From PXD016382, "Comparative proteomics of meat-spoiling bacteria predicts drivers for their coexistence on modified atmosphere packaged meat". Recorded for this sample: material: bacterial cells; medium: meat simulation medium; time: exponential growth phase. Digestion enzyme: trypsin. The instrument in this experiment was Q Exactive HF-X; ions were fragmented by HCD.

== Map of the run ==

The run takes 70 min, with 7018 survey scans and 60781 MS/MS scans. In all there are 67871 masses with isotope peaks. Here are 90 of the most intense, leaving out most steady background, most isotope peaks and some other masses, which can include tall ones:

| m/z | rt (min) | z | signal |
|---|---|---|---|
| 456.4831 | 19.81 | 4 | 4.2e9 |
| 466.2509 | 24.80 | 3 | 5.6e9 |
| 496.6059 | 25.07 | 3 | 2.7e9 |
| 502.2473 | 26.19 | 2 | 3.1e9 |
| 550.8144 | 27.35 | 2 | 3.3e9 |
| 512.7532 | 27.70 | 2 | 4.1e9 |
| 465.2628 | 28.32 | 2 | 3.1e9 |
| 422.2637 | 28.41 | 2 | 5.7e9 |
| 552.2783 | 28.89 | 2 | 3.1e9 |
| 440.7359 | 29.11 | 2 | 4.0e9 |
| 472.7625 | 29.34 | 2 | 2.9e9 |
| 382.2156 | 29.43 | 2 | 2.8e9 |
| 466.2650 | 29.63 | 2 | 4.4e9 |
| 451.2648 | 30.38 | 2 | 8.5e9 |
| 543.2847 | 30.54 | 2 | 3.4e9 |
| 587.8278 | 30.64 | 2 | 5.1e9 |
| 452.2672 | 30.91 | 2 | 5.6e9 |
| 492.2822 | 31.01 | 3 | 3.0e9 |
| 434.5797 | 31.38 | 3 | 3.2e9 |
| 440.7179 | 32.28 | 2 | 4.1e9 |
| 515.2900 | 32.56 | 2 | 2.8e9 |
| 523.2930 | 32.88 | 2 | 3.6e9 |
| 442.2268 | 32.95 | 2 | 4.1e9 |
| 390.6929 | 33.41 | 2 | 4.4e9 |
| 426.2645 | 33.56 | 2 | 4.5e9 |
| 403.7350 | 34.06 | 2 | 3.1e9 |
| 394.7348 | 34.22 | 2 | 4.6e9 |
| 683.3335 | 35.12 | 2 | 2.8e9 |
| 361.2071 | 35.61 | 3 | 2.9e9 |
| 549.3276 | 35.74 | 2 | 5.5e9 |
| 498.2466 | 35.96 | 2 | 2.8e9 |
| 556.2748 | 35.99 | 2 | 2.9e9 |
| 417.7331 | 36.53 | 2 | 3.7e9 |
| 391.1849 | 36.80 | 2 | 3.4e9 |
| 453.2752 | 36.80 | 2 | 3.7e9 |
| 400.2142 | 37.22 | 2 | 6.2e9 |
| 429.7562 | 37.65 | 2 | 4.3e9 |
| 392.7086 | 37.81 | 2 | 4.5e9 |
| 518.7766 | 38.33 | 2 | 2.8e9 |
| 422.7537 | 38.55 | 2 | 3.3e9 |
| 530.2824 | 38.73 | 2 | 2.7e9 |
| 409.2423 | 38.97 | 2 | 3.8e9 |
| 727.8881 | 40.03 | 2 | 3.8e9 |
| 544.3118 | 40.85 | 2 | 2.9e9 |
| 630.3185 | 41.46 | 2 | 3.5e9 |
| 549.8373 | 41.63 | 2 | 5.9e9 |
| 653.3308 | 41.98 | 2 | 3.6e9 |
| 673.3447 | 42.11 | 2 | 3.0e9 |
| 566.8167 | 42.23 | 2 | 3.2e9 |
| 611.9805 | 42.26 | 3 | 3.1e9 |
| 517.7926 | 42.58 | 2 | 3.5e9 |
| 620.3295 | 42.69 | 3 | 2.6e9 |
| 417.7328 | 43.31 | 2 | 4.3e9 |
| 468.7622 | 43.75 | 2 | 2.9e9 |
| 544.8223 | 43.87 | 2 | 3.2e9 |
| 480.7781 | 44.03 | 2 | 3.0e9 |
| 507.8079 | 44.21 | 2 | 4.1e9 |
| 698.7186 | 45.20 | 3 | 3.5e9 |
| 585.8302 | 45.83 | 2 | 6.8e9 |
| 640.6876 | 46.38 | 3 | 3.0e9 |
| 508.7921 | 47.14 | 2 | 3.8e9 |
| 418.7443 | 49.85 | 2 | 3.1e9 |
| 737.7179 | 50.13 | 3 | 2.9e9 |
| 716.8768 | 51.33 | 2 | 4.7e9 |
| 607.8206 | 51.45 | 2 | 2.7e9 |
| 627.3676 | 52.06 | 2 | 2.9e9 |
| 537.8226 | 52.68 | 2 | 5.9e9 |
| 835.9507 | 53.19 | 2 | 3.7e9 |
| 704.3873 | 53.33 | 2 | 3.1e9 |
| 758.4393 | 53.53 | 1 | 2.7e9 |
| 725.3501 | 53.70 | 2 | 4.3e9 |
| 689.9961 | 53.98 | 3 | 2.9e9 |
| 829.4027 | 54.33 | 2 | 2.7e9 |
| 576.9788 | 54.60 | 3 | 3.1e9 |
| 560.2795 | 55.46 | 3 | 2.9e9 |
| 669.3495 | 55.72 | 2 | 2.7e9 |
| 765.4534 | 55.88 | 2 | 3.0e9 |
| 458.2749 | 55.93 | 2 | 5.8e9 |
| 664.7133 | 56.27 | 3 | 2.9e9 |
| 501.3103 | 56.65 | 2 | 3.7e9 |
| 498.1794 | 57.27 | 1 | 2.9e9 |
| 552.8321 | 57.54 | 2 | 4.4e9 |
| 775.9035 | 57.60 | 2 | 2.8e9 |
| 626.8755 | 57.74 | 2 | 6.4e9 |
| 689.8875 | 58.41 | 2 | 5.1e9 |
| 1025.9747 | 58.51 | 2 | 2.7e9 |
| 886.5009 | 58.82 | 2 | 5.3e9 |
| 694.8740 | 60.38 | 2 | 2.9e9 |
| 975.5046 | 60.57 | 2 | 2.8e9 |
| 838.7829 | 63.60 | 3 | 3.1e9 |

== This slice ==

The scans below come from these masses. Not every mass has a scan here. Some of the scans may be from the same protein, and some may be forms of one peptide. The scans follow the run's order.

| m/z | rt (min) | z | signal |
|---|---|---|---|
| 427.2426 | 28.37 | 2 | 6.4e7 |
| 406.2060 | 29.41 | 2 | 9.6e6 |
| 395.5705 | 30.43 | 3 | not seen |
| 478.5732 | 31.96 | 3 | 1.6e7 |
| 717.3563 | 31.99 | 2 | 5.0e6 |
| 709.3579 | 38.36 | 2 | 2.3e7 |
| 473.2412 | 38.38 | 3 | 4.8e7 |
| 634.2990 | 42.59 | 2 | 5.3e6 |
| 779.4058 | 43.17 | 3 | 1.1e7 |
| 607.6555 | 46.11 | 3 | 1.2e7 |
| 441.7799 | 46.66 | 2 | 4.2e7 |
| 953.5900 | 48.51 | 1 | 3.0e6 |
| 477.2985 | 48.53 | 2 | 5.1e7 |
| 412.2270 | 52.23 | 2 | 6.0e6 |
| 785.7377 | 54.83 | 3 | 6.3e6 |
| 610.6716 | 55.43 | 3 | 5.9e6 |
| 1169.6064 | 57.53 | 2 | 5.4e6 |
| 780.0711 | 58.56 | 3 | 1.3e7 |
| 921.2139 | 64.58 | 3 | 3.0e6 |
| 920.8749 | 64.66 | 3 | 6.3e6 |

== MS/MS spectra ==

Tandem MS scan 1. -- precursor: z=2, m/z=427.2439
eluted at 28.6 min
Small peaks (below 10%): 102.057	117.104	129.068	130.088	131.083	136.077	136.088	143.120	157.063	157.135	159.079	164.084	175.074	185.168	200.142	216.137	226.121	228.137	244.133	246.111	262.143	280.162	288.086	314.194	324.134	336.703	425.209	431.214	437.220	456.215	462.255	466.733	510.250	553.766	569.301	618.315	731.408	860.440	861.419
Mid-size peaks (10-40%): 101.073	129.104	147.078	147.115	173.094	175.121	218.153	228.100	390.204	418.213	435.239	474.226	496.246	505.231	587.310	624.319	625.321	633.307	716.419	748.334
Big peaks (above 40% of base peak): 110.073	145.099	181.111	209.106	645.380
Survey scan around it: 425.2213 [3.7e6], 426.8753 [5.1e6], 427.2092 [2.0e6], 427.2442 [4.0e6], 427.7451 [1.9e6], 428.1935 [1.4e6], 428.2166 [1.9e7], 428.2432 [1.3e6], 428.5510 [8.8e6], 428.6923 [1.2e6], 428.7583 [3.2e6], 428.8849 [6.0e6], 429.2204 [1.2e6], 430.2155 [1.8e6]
Explained peaks: imm H = 110.073, imm Y = 136.077, y1+ = 175.121, a2+ = 181.111, b2+ = 209.106, y3-NH3+ = 418.213, y3+ = 435.239, y5+ = 645.380, y6+ = 716.419
Match: HAPIPYR, 0.95
Source protein: YbhB/YbcL family Raf kinase inhibitor-like protein (KII88_00205, A0AB35FVS3)

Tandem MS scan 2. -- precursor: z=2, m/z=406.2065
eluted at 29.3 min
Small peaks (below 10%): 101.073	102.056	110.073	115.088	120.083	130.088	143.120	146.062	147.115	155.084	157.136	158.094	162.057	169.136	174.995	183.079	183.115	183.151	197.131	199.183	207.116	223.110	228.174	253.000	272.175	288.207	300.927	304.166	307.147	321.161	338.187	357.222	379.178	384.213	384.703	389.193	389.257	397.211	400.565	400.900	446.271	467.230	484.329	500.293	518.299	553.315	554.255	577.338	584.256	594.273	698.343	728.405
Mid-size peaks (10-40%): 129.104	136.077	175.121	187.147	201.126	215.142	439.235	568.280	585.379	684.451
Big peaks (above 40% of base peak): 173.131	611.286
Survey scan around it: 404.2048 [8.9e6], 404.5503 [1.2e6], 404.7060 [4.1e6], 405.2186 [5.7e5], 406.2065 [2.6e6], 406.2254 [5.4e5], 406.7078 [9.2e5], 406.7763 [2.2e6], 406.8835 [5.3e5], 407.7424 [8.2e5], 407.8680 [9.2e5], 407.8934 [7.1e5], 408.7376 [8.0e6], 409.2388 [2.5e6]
Explained peaks: imm Y = 136.077, y1-NH3+ = 158.094, a2+ = 173.131, y1+ = 175.121, b2-H2O+ = 183.115, b2+ = 201.126, y2-NH3+ = 321.161, y2+ = 338.187, y3+ = 439.235, y5+ = 611.286
Match: SLGDTYR, 0.99
Source protein: Exodeoxyribonuclease V subunit gamma (KIJ07_04115, A0ABS7V2L2)

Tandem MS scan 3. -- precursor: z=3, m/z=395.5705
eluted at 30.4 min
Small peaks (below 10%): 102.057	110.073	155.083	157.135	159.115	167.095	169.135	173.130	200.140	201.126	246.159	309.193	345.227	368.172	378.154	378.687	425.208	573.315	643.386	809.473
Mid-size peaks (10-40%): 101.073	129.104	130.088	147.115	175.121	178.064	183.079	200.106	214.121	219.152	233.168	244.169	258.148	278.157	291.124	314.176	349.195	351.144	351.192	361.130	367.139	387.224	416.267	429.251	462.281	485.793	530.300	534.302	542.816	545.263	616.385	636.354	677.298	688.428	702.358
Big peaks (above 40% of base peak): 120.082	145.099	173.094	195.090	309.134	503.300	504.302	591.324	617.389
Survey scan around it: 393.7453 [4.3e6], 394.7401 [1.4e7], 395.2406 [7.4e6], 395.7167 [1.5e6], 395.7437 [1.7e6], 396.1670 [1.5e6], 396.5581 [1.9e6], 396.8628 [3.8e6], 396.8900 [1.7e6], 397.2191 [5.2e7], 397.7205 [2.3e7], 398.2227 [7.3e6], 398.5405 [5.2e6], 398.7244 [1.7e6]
Explained peaks: imm E = 102.057, y1-H2O+ = 129.104, y1-NH3+ = 130.088, y1+ = 147.115, b2+ = 214.121, y2-H2O+ = 258.148, b3-H2O+ = 309.193, y8++ = 429.251, y9++ = 485.793, y10-NH3++ = 534.302, y10++ = 542.816, b8+ = 809.473
Match: VNIARPSAVEK picked at isotope +1, 0.90
Source protein: Exodeoxyribonuclease V subunit gamma (KIJ07_04115, A0ABS7V2L2)

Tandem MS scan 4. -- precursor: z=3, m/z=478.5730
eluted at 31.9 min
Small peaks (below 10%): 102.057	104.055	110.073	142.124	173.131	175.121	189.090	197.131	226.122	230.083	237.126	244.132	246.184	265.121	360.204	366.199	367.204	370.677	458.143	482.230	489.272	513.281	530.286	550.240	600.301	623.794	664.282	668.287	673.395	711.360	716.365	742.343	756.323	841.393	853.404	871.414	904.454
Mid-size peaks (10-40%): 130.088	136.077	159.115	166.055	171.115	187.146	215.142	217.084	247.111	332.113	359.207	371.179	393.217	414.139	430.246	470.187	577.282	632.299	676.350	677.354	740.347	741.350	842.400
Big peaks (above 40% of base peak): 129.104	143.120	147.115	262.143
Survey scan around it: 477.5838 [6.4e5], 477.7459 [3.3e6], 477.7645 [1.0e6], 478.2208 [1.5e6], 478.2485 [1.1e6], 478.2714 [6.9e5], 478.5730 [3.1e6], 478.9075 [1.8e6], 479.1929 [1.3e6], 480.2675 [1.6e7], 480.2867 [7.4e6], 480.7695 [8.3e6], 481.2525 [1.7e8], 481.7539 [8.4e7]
Explained peaks: imm M = 104.055, imm H = 110.073, y1-H2O+ = 129.104, y1-NH3+ = 130.088, a2+ = 143.120, y1+ = 147.115, b2+ = 171.115, y2+ = 246.184, y3+ = 393.217, y4+ = 530.286, y11-CH4SO++ = 600.301, y11-NH3++ = 623.794, y11++ = 632.299, y5+ = 716.365, y7+ = 904.454
Match: GISGTNSTWHM[+15.9949]VK, 0.99
Source protein: YbhB/YbcL family Raf kinase inhibitor-like protein (KII88_00205, A0AB35FVS3)
Apparently also in the isolation window: LTYM[+15.9949]APSR, charge 2, m/z 477.74; its peaks: y1+ = 175.121, b2+ = 215.142, y3+ = 359.207, y4+ = 430.246, y5+ = 577.282, y6+ = 740.347, y7+ = 841.393

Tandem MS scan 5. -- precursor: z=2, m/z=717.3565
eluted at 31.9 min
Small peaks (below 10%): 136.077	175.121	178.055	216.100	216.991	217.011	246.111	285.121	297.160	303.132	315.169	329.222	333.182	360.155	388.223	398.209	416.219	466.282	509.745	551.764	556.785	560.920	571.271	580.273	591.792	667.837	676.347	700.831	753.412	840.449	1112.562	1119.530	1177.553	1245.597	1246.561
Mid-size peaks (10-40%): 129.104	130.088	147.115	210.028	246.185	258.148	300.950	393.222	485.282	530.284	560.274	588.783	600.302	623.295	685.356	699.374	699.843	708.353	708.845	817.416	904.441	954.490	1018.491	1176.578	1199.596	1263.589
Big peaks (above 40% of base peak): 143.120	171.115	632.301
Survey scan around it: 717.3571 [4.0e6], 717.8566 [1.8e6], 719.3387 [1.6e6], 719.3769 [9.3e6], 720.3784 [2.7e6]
The same neutral mass as scan 4, at another charge and at about the same time. The peaks in common include scan 4's b2+, y1+, y2+, y3+, y4+, y7+ and y11++.
Explained peaks: y1-H2O+ = 129.104, y1-NH3+ = 130.088, a2+ = 143.120, y1+ = 147.115, b2+ = 171.115, int. TN = 216.100, int. SGT = 246.111, y2+ = 246.185, b3+ = 258.148, int. TNS-H2O = 285.121, b4-H2O+ = 297.160, int. TNS = 303.132, b4+ = 315.169, y3-CH4SO+ = 329.222, int. SGTN = 360.155, a5+ = 388.223, y3+ = 393.222, b5-H2O+ = 398.209, b5+ = 416.219, y4-CH4SO+ = 466.282, y8++ = 509.745, y4+ = 530.284, y9-NH3++ = 551.764, y10-CH4SO++ = 556.785, y9++ = 560.274, y10-NH3++ = 580.273, y10++ = 588.783, y11-CH4SO++ = 600.302, y11-H2O++ = 623.295, y11++ = 632.301, p-CH4SO++ = 685.356, p-H2O++ = 708.353, p-NH3++ = 708.845, y6-CH4SO+ = 753.412, y6+ = 817.416, y7-CH4SO+ = 840.449, y7+ = 904.441, y8-CH4SO+ = 954.490, y8+ = 1018.491, y10-CH4SO+ = 1112.562, y9+ = 1119.530, y11-CH4SO+ = 1199.596, y11-NH3+ = 1246.561, y11+ = 1263.589
Match: GISGTNSTWHM[+15.9949]VK, 0.99
Source protein: YbhB/YbcL family Raf kinase inhibitor-like protein (KII88_00205, A0AB35FVS3)

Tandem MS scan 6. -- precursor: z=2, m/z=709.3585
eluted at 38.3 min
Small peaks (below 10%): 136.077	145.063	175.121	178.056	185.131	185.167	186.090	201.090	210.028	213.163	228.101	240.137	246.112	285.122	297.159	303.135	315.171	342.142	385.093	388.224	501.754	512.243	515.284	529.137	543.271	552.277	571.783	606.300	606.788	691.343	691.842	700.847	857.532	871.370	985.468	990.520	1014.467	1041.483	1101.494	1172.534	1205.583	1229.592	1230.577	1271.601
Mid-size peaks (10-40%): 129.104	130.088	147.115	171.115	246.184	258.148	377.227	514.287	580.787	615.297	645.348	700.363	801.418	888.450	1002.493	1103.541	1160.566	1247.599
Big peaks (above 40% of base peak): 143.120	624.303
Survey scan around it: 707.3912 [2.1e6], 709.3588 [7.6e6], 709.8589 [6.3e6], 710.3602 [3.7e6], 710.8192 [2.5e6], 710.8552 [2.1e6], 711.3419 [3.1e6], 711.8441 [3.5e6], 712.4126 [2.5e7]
Compared with scan 4, this peptide measures about 15.99 Da lighter. Shared peaks include that scan's b2+, y1+ and y2+. Moved by the same mass, divided by the ion's charge: that scan's y3+ to 377.227, y4+ to 514.287, y5+ to 700.363, y7+ to 888.450, y11++ to 624.303.
Explained peaks: y1-H2O+ = 129.104, y1-NH3+ = 130.088, a2+ = 143.120, int. SG = 145.063, y1+ = 147.115, b2+ = 171.115, int. SGT-H2O = 228.101, b3-H2O+ = 240.137, int. SGT = 246.112, y2+ = 246.184, b3+ = 258.148, int. TNS-H2O = 285.122, b4-H2O+ = 297.159, int. TNS = 303.135, b4+ = 315.171, y3+ = 377.227, y8++ = 501.754, y4+ = 514.287, y9-H2O++ = 543.271, y9++ = 552.277, y10-H2O++ = 571.783, y10++ = 580.787, y11-H2O++ = 615.297, y11++ = 624.303, y5+ = 700.363, p-NH3++ = 700.847, y6+ = 801.418, y7+ = 888.450, y8-NH3+ = 985.468, y8+ = 1002.493, b10+ = 1041.483, y9+ = 1103.541, y10+ = 1160.566, b11+ = 1172.534, y11-H2O+ = 1229.592, y11-NH3+ = 1230.577, y11+ = 1247.599, b12+ = 1271.601
Match: GISGTNSTWHMVK, 0.99
Source protein: YbhB/YbcL family Raf kinase inhibitor-like protein (KII88_00205, A0AB35FVS3)

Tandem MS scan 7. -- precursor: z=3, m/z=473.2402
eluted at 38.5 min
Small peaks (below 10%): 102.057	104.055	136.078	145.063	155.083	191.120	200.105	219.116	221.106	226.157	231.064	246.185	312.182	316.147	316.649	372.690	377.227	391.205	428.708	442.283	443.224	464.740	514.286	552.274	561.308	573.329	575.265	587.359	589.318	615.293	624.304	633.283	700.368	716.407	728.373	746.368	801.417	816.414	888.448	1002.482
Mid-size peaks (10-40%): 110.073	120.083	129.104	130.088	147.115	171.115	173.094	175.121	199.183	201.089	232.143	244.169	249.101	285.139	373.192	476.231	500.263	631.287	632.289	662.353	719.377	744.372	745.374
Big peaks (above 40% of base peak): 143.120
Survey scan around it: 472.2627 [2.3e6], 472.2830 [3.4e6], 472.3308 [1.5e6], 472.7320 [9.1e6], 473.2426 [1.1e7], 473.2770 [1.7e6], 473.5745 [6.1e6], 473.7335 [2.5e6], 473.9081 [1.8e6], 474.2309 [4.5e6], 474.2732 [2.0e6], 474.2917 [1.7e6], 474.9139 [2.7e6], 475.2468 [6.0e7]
Same neutral mass as scan 6, in a different charge state and at about the same time. Shared peaks include that scan's y2+, y3+, y4+, y5+, y6+, y7+, y9++ and y11++.
Explained peaks: imm M = 104.055, imm H = 110.073, y1-H2O+ = 129.104, y1-NH3+ = 130.088, a2+ = 143.120, y1+ = 147.115, b2+ = 171.115, y2+ = 246.185, y3+ = 377.227, y4+ = 514.286, y9++ = 552.274, y11-H2O++ = 615.293, y11++ = 624.304, y5+ = 700.368, y6+ = 801.417, y7+ = 888.448
Match: GISGTNSTWHMVK, 0.99
Source protein: YbhB/YbcL family Raf kinase inhibitor-like protein (KII88_00205, A0AB35FVS3)

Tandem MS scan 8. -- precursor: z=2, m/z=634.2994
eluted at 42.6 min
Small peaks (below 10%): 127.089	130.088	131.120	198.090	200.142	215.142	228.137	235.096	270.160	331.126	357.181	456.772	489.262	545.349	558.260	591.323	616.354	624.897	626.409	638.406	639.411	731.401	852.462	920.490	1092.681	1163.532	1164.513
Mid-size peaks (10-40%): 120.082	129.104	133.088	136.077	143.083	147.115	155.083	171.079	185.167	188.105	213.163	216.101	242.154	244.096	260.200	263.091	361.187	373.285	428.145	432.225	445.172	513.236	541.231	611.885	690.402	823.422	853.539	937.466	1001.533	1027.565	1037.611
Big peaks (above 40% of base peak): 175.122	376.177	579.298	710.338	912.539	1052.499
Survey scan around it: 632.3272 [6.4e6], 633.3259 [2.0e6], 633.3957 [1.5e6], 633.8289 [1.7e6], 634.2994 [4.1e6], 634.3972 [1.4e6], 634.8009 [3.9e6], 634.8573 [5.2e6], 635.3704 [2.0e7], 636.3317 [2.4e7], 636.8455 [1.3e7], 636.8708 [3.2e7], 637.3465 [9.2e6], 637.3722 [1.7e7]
Explained peaks: imm F = 120.082, y1+ = 175.122, a2+ = 188.105, b2-H2O+ = 198.090, int. NI-CO = 200.142, b2+ = 216.101, int. NI = 228.137, b3+ = 331.126, y3+ = 361.187, b4-NH3+ = 428.145, y4+ = 432.225, b4+ = 445.172, b5-NH3+ = 541.231, b5+ = 558.260, y5+ = 579.298, y6+ = 710.338, y7+ = 823.422, y8+ = 937.466, y9+ = 1052.499
Match: NTDNIMFAGER, 0.99
Source protein: Exodeoxyribonuclease V subunit gamma (KIJ07_04115, A0ABS7V2L2)
Apparently also in the isolation window: IQDPGNVGTLVR, charge 2, m/z 634.87; its peaks: b2+ = 242.154, b3+ = 357.181, y5+ = 545.349, y9+ = 912.539, y10+ = 1027.565

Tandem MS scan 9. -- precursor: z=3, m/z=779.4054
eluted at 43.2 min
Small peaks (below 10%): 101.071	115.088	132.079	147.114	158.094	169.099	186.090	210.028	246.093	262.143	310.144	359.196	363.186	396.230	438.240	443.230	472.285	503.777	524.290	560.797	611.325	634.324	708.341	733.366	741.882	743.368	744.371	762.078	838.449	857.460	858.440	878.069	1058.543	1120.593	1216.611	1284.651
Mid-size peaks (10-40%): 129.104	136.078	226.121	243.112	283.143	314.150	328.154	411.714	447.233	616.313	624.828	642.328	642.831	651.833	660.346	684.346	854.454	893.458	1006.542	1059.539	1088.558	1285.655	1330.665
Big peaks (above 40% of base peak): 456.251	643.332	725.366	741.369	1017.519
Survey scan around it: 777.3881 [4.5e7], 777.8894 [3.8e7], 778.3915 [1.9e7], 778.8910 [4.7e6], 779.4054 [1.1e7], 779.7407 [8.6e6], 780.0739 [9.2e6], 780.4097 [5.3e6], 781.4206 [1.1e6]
Explained peaks: imm Q = 101.071, y1-H2O+ = 129.104, imm Y = 136.078, y1+ = 147.114, int. AN-CO = 158.094, int. PA = 169.099, int. AN = 186.090, int. NQ = 243.112, y2+ = 262.143, int. PAN = 283.143, int. PPD = 310.144, int. NQA = 314.150, y3+ = 359.196, b7++ = 363.186, int. NPAI = 396.230, b8++ = 411.714, y4-H2O+ = 438.240, b4+ = 443.230, b9++ = 447.233, y4+ = 456.251, b10++ = 503.777, int. PAINQ = 524.290, b11++ = 560.797, b6+ = 611.325, b12-NH3++ = 616.313, b12++ = 624.828, b13-NH3++ = 651.833, b13++ = 660.346, y6+ = 684.346, b7-NH3+ = 708.341, b7+ = 725.366, b14-NH3++ = 733.366, y7+ = 741.369, b14++ = 741.882, y8+ = 854.454, b9+ = 893.458, b10+ = 1006.542, y9+ = 1017.519, y10+ = 1088.558, b11+ = 1120.593, y11+ = 1216.611, y12+ = 1330.665
Match: KANEPANPAINQAYIGPMPPDK, 0.99
Source protein: YbhB/YbcL family Raf kinase inhibitor-like protein (KII88_00205, A0AB35FVS3)

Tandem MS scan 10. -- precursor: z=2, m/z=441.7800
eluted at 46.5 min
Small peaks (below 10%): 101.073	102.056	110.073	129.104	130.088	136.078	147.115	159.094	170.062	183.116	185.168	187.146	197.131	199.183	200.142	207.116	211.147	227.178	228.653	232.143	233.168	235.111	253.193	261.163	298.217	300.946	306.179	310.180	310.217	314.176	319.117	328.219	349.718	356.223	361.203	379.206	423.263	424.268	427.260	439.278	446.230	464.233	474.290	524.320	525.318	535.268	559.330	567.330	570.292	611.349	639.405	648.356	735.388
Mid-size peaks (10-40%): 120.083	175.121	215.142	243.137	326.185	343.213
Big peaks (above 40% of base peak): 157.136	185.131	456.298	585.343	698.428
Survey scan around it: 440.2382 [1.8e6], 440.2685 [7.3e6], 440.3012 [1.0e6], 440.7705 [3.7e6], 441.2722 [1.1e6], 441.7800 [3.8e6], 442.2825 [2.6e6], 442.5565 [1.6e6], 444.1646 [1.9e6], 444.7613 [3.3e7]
Explained peaks: imm E = 102.056, a2+ = 157.136, y1+ = 175.121, b2+ = 185.131, int. IL-CO = 199.183, int. LP = 211.147, int. LE-CO = 215.142, int. IL = 227.178, y4++ = 228.653, int. LE = 243.137, b3+ = 298.217, y3-NH3+ = 326.185, y3+ = 343.213, y6++ = 349.718, int. ILE = 356.223, b4+ = 427.260, y4+ = 456.298, y5-H2O+ = 567.330, y5+ = 585.343, y6+ = 698.428
Match: AILELPAR, 0.99
Source protein: YbhB/YbcL family Raf kinase inhibitor-like protein (KII88_00205, A0AB35FVS3)

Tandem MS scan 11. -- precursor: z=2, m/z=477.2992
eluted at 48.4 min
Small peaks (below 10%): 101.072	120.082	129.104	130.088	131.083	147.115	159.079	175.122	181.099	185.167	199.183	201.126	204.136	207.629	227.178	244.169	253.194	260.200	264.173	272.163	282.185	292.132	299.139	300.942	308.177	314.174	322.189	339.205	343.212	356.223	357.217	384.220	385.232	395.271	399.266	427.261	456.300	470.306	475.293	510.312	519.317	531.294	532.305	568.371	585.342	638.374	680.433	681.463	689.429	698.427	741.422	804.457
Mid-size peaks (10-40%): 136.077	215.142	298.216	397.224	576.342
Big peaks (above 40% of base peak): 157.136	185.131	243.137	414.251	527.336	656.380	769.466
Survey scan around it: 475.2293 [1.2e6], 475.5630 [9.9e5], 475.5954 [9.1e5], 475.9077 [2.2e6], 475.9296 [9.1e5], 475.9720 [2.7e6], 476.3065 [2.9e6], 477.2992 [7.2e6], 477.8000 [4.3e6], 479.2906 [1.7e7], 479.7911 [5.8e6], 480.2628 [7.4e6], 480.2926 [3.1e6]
Relative to scan 10, the neutral mass is about 71.04 Da heavier. The peaks in common include that scan's b2+, b3+ and b4+. Shifted by that mass, divided by the ion's charge: that scan's y3+ to 414.251 (y4+ here), y4+ to 527.336 (y5+ here), y4++ to 264.173 (y5++ here), y5+ to 656.380 (y6+ here), y6+ to 769.466 (y7+ here).
Explained peaks: a2+ = 157.136, b2+ = 185.131, int. IL-CO = 199.183, y4++ = 207.629, int. LE-CO = 215.142, int. IL = 227.178, int. LE = 243.137, y5++ = 264.173, int. LPA = 282.185, b3+ = 298.216, int. ILE = 356.223, y4-NH3+ = 397.224, a4+ = 399.266, y4+ = 414.251, b4+ = 427.261, y5-NH3+ = 510.312, y5+ = 527.336, y6-H2O+ = 638.374, y6+ = 656.380, y7+ = 769.466
Match: AILELPARA, 0.99
Source protein: YbhB/YbcL family Raf kinase inhibitor-like protein (KII88_00205, A0AB35FVS3)
Apparently also in the isolation window: DKLIGVDLGGTTIK, charge 3, m/z 477.29; its peaks: y1+ = 147.115, y2+ = 260.200, b3+ = 357.217, b4+ = 470.306, y5+ = 519.317, y6+ = 576.342, y7+ = 689.429, b7+ = 741.422, y8+ = 804.457

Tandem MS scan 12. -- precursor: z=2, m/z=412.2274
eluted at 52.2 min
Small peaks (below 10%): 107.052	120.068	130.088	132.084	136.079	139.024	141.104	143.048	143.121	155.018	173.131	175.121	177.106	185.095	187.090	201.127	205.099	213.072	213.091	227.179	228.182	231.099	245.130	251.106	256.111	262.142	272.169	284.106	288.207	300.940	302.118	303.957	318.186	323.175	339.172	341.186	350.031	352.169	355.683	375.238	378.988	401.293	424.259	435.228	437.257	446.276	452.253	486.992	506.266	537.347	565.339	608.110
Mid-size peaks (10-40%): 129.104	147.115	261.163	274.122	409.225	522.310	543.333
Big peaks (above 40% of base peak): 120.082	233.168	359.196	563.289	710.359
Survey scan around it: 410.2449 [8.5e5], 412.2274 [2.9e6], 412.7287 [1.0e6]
Explained peaks: imm F = 120.082, y1-H2O+ = 129.104, y1-NH3+ = 130.088, y1+ = 147.115, int. FG-CO = 177.106, int. PD-CO = 185.095, int. FG = 205.099, int. PD = 213.091, a2+ = 233.168, int. FP = 245.130, b2+ = 261.163, y2+ = 262.142, b3+ = 318.186, y3-H2O+ = 341.186, int. FGF = 352.169, y6++ = 355.683, y3+ = 359.196, y4+ = 506.266, y5+ = 563.289, y6+ = 710.359
Match: LFGFPDK, 0.99
Source protein: Exodeoxyribonuclease V subunit gamma (KIJ07_04115, A0ABS7V2L2)

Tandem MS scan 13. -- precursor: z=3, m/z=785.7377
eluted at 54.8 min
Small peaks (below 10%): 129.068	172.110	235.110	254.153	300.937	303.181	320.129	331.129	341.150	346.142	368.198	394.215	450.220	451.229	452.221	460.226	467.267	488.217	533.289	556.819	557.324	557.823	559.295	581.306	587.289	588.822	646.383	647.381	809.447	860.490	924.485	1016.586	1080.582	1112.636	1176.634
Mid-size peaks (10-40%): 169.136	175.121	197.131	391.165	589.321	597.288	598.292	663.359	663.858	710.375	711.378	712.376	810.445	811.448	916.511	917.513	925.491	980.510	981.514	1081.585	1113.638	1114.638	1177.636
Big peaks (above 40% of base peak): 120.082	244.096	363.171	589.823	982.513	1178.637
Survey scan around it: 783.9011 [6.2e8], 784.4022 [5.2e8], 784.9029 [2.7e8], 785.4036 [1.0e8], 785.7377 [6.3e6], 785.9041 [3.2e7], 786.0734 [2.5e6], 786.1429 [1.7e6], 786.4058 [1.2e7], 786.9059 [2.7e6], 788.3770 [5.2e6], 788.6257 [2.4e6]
Explained peaks: no ion series assigned
Match: none found

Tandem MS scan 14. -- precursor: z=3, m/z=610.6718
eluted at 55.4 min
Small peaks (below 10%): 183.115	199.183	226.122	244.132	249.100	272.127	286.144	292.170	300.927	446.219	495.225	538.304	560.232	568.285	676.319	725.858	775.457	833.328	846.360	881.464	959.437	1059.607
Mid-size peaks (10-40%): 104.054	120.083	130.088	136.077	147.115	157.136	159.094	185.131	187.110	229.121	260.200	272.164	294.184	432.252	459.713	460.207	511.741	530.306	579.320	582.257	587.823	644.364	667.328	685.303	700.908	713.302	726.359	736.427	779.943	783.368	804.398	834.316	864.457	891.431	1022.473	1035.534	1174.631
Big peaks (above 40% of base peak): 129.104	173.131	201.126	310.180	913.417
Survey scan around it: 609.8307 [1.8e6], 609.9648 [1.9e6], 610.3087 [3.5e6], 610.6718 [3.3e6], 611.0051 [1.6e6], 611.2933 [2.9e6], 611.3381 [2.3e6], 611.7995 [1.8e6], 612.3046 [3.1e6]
Explained peaks: imm F = 120.083, y1-H2O+ = 129.104, y1-NH3+ = 130.088, y1+ = 147.115, a3+ = 244.132, b3+ = 272.127, int. SAL = 272.164, int. LDG = 286.144, y2+ = 294.184, y5++ = 310.180, y9++ = 530.306, y10++ = 587.823, y11++ = 644.364, y12++ = 700.908, y13++ = 736.427, y6+ = 775.457, y14++ = 779.943, y9+ = 1059.607, y10+ = 1174.631
Match: GDVSALLDGQVRPDIFK, 0.99
Source protein: Exodeoxyribonuclease V subunit gamma (KIJ07_04115, A0ABS7V2L2)

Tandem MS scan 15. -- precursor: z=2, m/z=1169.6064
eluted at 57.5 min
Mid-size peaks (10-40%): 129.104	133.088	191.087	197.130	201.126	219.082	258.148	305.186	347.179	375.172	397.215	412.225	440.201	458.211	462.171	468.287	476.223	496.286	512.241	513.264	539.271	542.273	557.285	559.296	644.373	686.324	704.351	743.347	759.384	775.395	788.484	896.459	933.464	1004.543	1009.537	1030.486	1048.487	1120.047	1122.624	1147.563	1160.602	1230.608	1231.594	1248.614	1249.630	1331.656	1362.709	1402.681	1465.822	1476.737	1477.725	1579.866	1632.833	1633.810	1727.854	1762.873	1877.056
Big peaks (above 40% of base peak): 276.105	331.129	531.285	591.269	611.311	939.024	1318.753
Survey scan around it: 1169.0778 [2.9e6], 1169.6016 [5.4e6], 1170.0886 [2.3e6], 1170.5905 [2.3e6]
Explained peaks: y1-H2O+ = 129.104, y3+ = 305.186, b3+ = 331.129, int. IPEG = 397.215, int. PTVN = 412.225, b4+ = 462.171, y5+ = 531.285, int. PTVNF = 559.296, y6+ = 644.373, y8+ = 896.459, y17++ = 939.024, y18++ = 1004.543, y9+ = 1009.537, y10+ = 1122.624, p-H2O++ = 1160.602, y12+ = 1318.753, y13+ = 1465.822, y14+ = 1579.866
Match: TNDMPTVNFPVIIHDIPEGTK, 0.99
Source protein: YbhB/YbcL family Raf kinase inhibitor-like protein (KII88_00205, A0AB35FVS3)

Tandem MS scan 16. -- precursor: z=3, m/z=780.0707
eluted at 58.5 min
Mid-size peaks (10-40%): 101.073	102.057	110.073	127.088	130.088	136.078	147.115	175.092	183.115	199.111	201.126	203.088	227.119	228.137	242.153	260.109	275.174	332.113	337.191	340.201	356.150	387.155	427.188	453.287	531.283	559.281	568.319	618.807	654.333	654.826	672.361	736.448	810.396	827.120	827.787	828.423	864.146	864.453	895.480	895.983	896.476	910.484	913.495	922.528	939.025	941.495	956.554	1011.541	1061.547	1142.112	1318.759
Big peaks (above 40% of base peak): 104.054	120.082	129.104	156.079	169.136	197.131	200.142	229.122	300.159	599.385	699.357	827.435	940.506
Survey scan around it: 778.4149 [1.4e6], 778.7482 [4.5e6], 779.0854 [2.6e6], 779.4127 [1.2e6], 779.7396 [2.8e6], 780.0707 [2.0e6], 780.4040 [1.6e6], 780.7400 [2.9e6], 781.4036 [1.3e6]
The same neutral mass as scan 15, at another charge. Recurring here: scan 15's y5+, y12+ and y17++.
Explained peaks: imm M = 104.054, imm H = 110.073, imm F = 120.082, y1-H2O+ = 129.104, y1-NH3+ = 130.088, y1+ = 147.115, y5+ = 531.283, y17++ = 939.025, y12+ = 1318.759
Match: TNDMPTVNFPVIIHDIPEGTK, 0.60
Source protein: YbhB/YbcL family Raf kinase inhibitor-like protein (KII88_00205, A0AB35FVS3), if the peptide is right

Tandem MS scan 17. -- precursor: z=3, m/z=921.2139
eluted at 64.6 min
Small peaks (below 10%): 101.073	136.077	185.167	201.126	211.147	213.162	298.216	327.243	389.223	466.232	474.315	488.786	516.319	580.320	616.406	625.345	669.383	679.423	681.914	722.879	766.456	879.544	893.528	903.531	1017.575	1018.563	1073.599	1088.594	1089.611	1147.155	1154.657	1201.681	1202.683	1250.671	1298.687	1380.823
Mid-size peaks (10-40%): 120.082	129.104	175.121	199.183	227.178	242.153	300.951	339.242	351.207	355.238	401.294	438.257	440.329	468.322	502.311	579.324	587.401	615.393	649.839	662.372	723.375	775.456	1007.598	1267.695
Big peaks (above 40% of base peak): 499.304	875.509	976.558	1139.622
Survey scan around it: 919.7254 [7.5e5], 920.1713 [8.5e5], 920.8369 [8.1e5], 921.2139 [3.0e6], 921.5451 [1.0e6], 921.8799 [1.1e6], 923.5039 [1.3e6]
Explained peaks: imm Q = 101.073, imm F = 120.082, imm Y = 136.077, y1+ = 175.121, a2+ = 199.183, int. SL = 201.126, int. PL = 211.147, b2+ = 227.178, int. LQ = 242.153, b3+ = 298.216, a4+ = 327.243, int. PLK = 339.242, b4+ = 355.238, int. AGLF = 389.223, y3+ = 401.294, y7++ = 438.257, a5+ = 440.329, b5+ = 468.322, y8++ = 488.786, y4+ = 516.319, a6+ = 587.401, b6+ = 615.393, y10-H2O++ = 625.345, b14-H2O++ = 681.914, y7+ = 875.509, y8+ = 976.558, y9+ = 1139.622, y20++ = 1147.155
Match: ILAGLFPLKPTAASLQYTPYVDILR picked at isotope +1, 0.99
Source protein: Exodeoxyribonuclease V subunit gamma (KIJ07_04115, A0ABS7V2L2)

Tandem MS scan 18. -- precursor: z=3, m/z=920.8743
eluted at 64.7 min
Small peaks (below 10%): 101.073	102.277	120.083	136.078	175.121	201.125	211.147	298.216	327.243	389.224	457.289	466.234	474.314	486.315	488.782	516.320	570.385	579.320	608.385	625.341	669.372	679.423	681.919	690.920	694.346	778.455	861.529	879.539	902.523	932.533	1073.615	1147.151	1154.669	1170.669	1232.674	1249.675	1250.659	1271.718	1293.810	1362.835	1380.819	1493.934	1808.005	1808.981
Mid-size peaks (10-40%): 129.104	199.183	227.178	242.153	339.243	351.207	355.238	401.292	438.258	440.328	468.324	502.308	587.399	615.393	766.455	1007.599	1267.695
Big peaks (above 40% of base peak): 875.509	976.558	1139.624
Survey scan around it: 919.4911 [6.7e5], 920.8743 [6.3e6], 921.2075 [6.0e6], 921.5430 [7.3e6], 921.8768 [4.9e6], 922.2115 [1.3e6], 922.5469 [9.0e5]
Explained peaks: imm Q = 101.073, imm F = 120.083, imm Y = 136.078, y1+ = 175.121, a2+ = 199.183, int. SL = 201.125, int. PL = 211.147, b2+ = 227.178, int. LQ = 242.153, b3+ = 298.216, a4+ = 327.243, int. PLK = 339.243, b4+ = 355.238, int. AGLF = 389.224, y3+ = 401.292, y7++ = 438.258, a5+ = 440.328, b5+ = 468.324, int. FPLK = 486.315, y8++ = 488.782, y4+ = 516.320, a6+ = 587.399, int. PLKPTA = 608.385, b6+ = 615.393, y10-H2O++ = 625.341, b14-H2O++ = 681.919, b14++ = 690.920, y6+ = 778.455, y7+ = 875.509, y8+ = 976.558, b20++ = 1073.615, y9+ = 1139.624, y20++ = 1147.151, y10-H2O+ = 1249.675, y10-NH3+ = 1250.659, y10+ = 1267.695, b13+ = 1293.810, b14-H2O+ = 1362.835, b15+ = 1493.934
Match: ILAGLFPLKPTAASLQYTPYVDILR, 0.99
Source protein: Exodeoxyribonuclease V subunit gamma (KIJ07_04115, A0ABS7V2L2)

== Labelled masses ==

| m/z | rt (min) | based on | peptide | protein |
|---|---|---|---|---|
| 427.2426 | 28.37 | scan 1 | HAPIPYR | YbhB/YbcL family Raf kinase inhibitor-like protein (A0AB35FVS3) |
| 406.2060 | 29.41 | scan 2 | SLGDTYR | Exodeoxyribonuclease V subunit gamma (A0ABS7V2L2) |
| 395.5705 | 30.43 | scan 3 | VNIARPSAVEK picked at isotope +1 | Exodeoxyribonuclease V subunit gamma (A0ABS7V2L2) |
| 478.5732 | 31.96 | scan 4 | GISGTNSTWHM[+15.9949]VK | YbhB/YbcL family Raf kinase inhibitor-like protein (A0AB35FVS3) |
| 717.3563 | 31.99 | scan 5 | GISGTNSTWHM[+15.9949]VK | YbhB/YbcL family Raf kinase inhibitor-like protein (A0AB35FVS3) |
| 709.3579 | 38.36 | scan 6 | GISGTNSTWHMVK | YbhB/YbcL family Raf kinase inhibitor-like protein (A0AB35FVS3) |
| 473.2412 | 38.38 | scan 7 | GISGTNSTWHMVK | YbhB/YbcL family Raf kinase inhibitor-like protein (A0AB35FVS3) |
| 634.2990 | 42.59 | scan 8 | NTDNIMFAGER | Exodeoxyribonuclease V subunit gamma (A0ABS7V2L2) |
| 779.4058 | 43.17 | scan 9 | KANEPANPAINQAYIGPMPPDK | YbhB/YbcL family Raf kinase inhibitor-like protein (A0AB35FVS3) |
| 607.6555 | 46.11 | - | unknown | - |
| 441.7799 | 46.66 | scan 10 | AILELPAR | YbhB/YbcL family Raf kinase inhibitor-like protein (A0AB35FVS3) |
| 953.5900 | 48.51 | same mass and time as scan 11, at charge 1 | AILELPARA | YbhB/YbcL family Raf kinase inhibitor-like protein (A0AB35FVS3) |
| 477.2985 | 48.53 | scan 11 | AILELPARA | YbhB/YbcL family Raf kinase inhibitor-like protein (A0AB35FVS3) |
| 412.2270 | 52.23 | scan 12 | LFGFPDK | Exodeoxyribonuclease V subunit gamma (A0ABS7V2L2) |
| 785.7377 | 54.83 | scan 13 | unknown | - |
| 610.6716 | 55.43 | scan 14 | GDVSALLDGQVRPDIFK | Exodeoxyribonuclease V subunit gamma (A0ABS7V2L2) |
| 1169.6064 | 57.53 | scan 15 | TNDMPTVNFPVIIHDIPEGTK | YbhB/YbcL family Raf kinase inhibitor-like protein (A0AB35FVS3) |
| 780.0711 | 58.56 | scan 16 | TNDMPTVNFPVIIHDIPEGTK (uncertain) | YbhB/YbcL family Raf kinase inhibitor-like protein (A0AB35FVS3), if the peptide is right |
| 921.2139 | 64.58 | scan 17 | ILAGLFPLKPTAASLQYTPYVDILR picked at isotope +1 | Exodeoxyribonuclease V subunit gamma (A0ABS7V2L2) |
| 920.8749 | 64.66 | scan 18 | ILAGLFPLKPTAASLQYTPYVDILR | Exodeoxyribonuclease V subunit gamma (A0ABS7V2L2) |

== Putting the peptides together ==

- Scans 1, 4, 5, 6, 7, 9, 10, 11 and 15: 6 peptides of YbhB/YbcL family Raf kinase inhibitor-like protein (KII88_00205, A0AB35FVS3). These scans cover residues 19-46, 88-122 and 160-168 of its 168 residues. Scan 16 may belong here too.
- Scans 2, 3, 8, 12, 14, 17 and 18: 6 peptides of Exodeoxyribonuclease V subunit gamma (KIJ07_04115, A0ABS7V2L2). These scans cover residues 920-937, 1035-1051, 1107-1142 and 1146-1152 of its 1178 residues.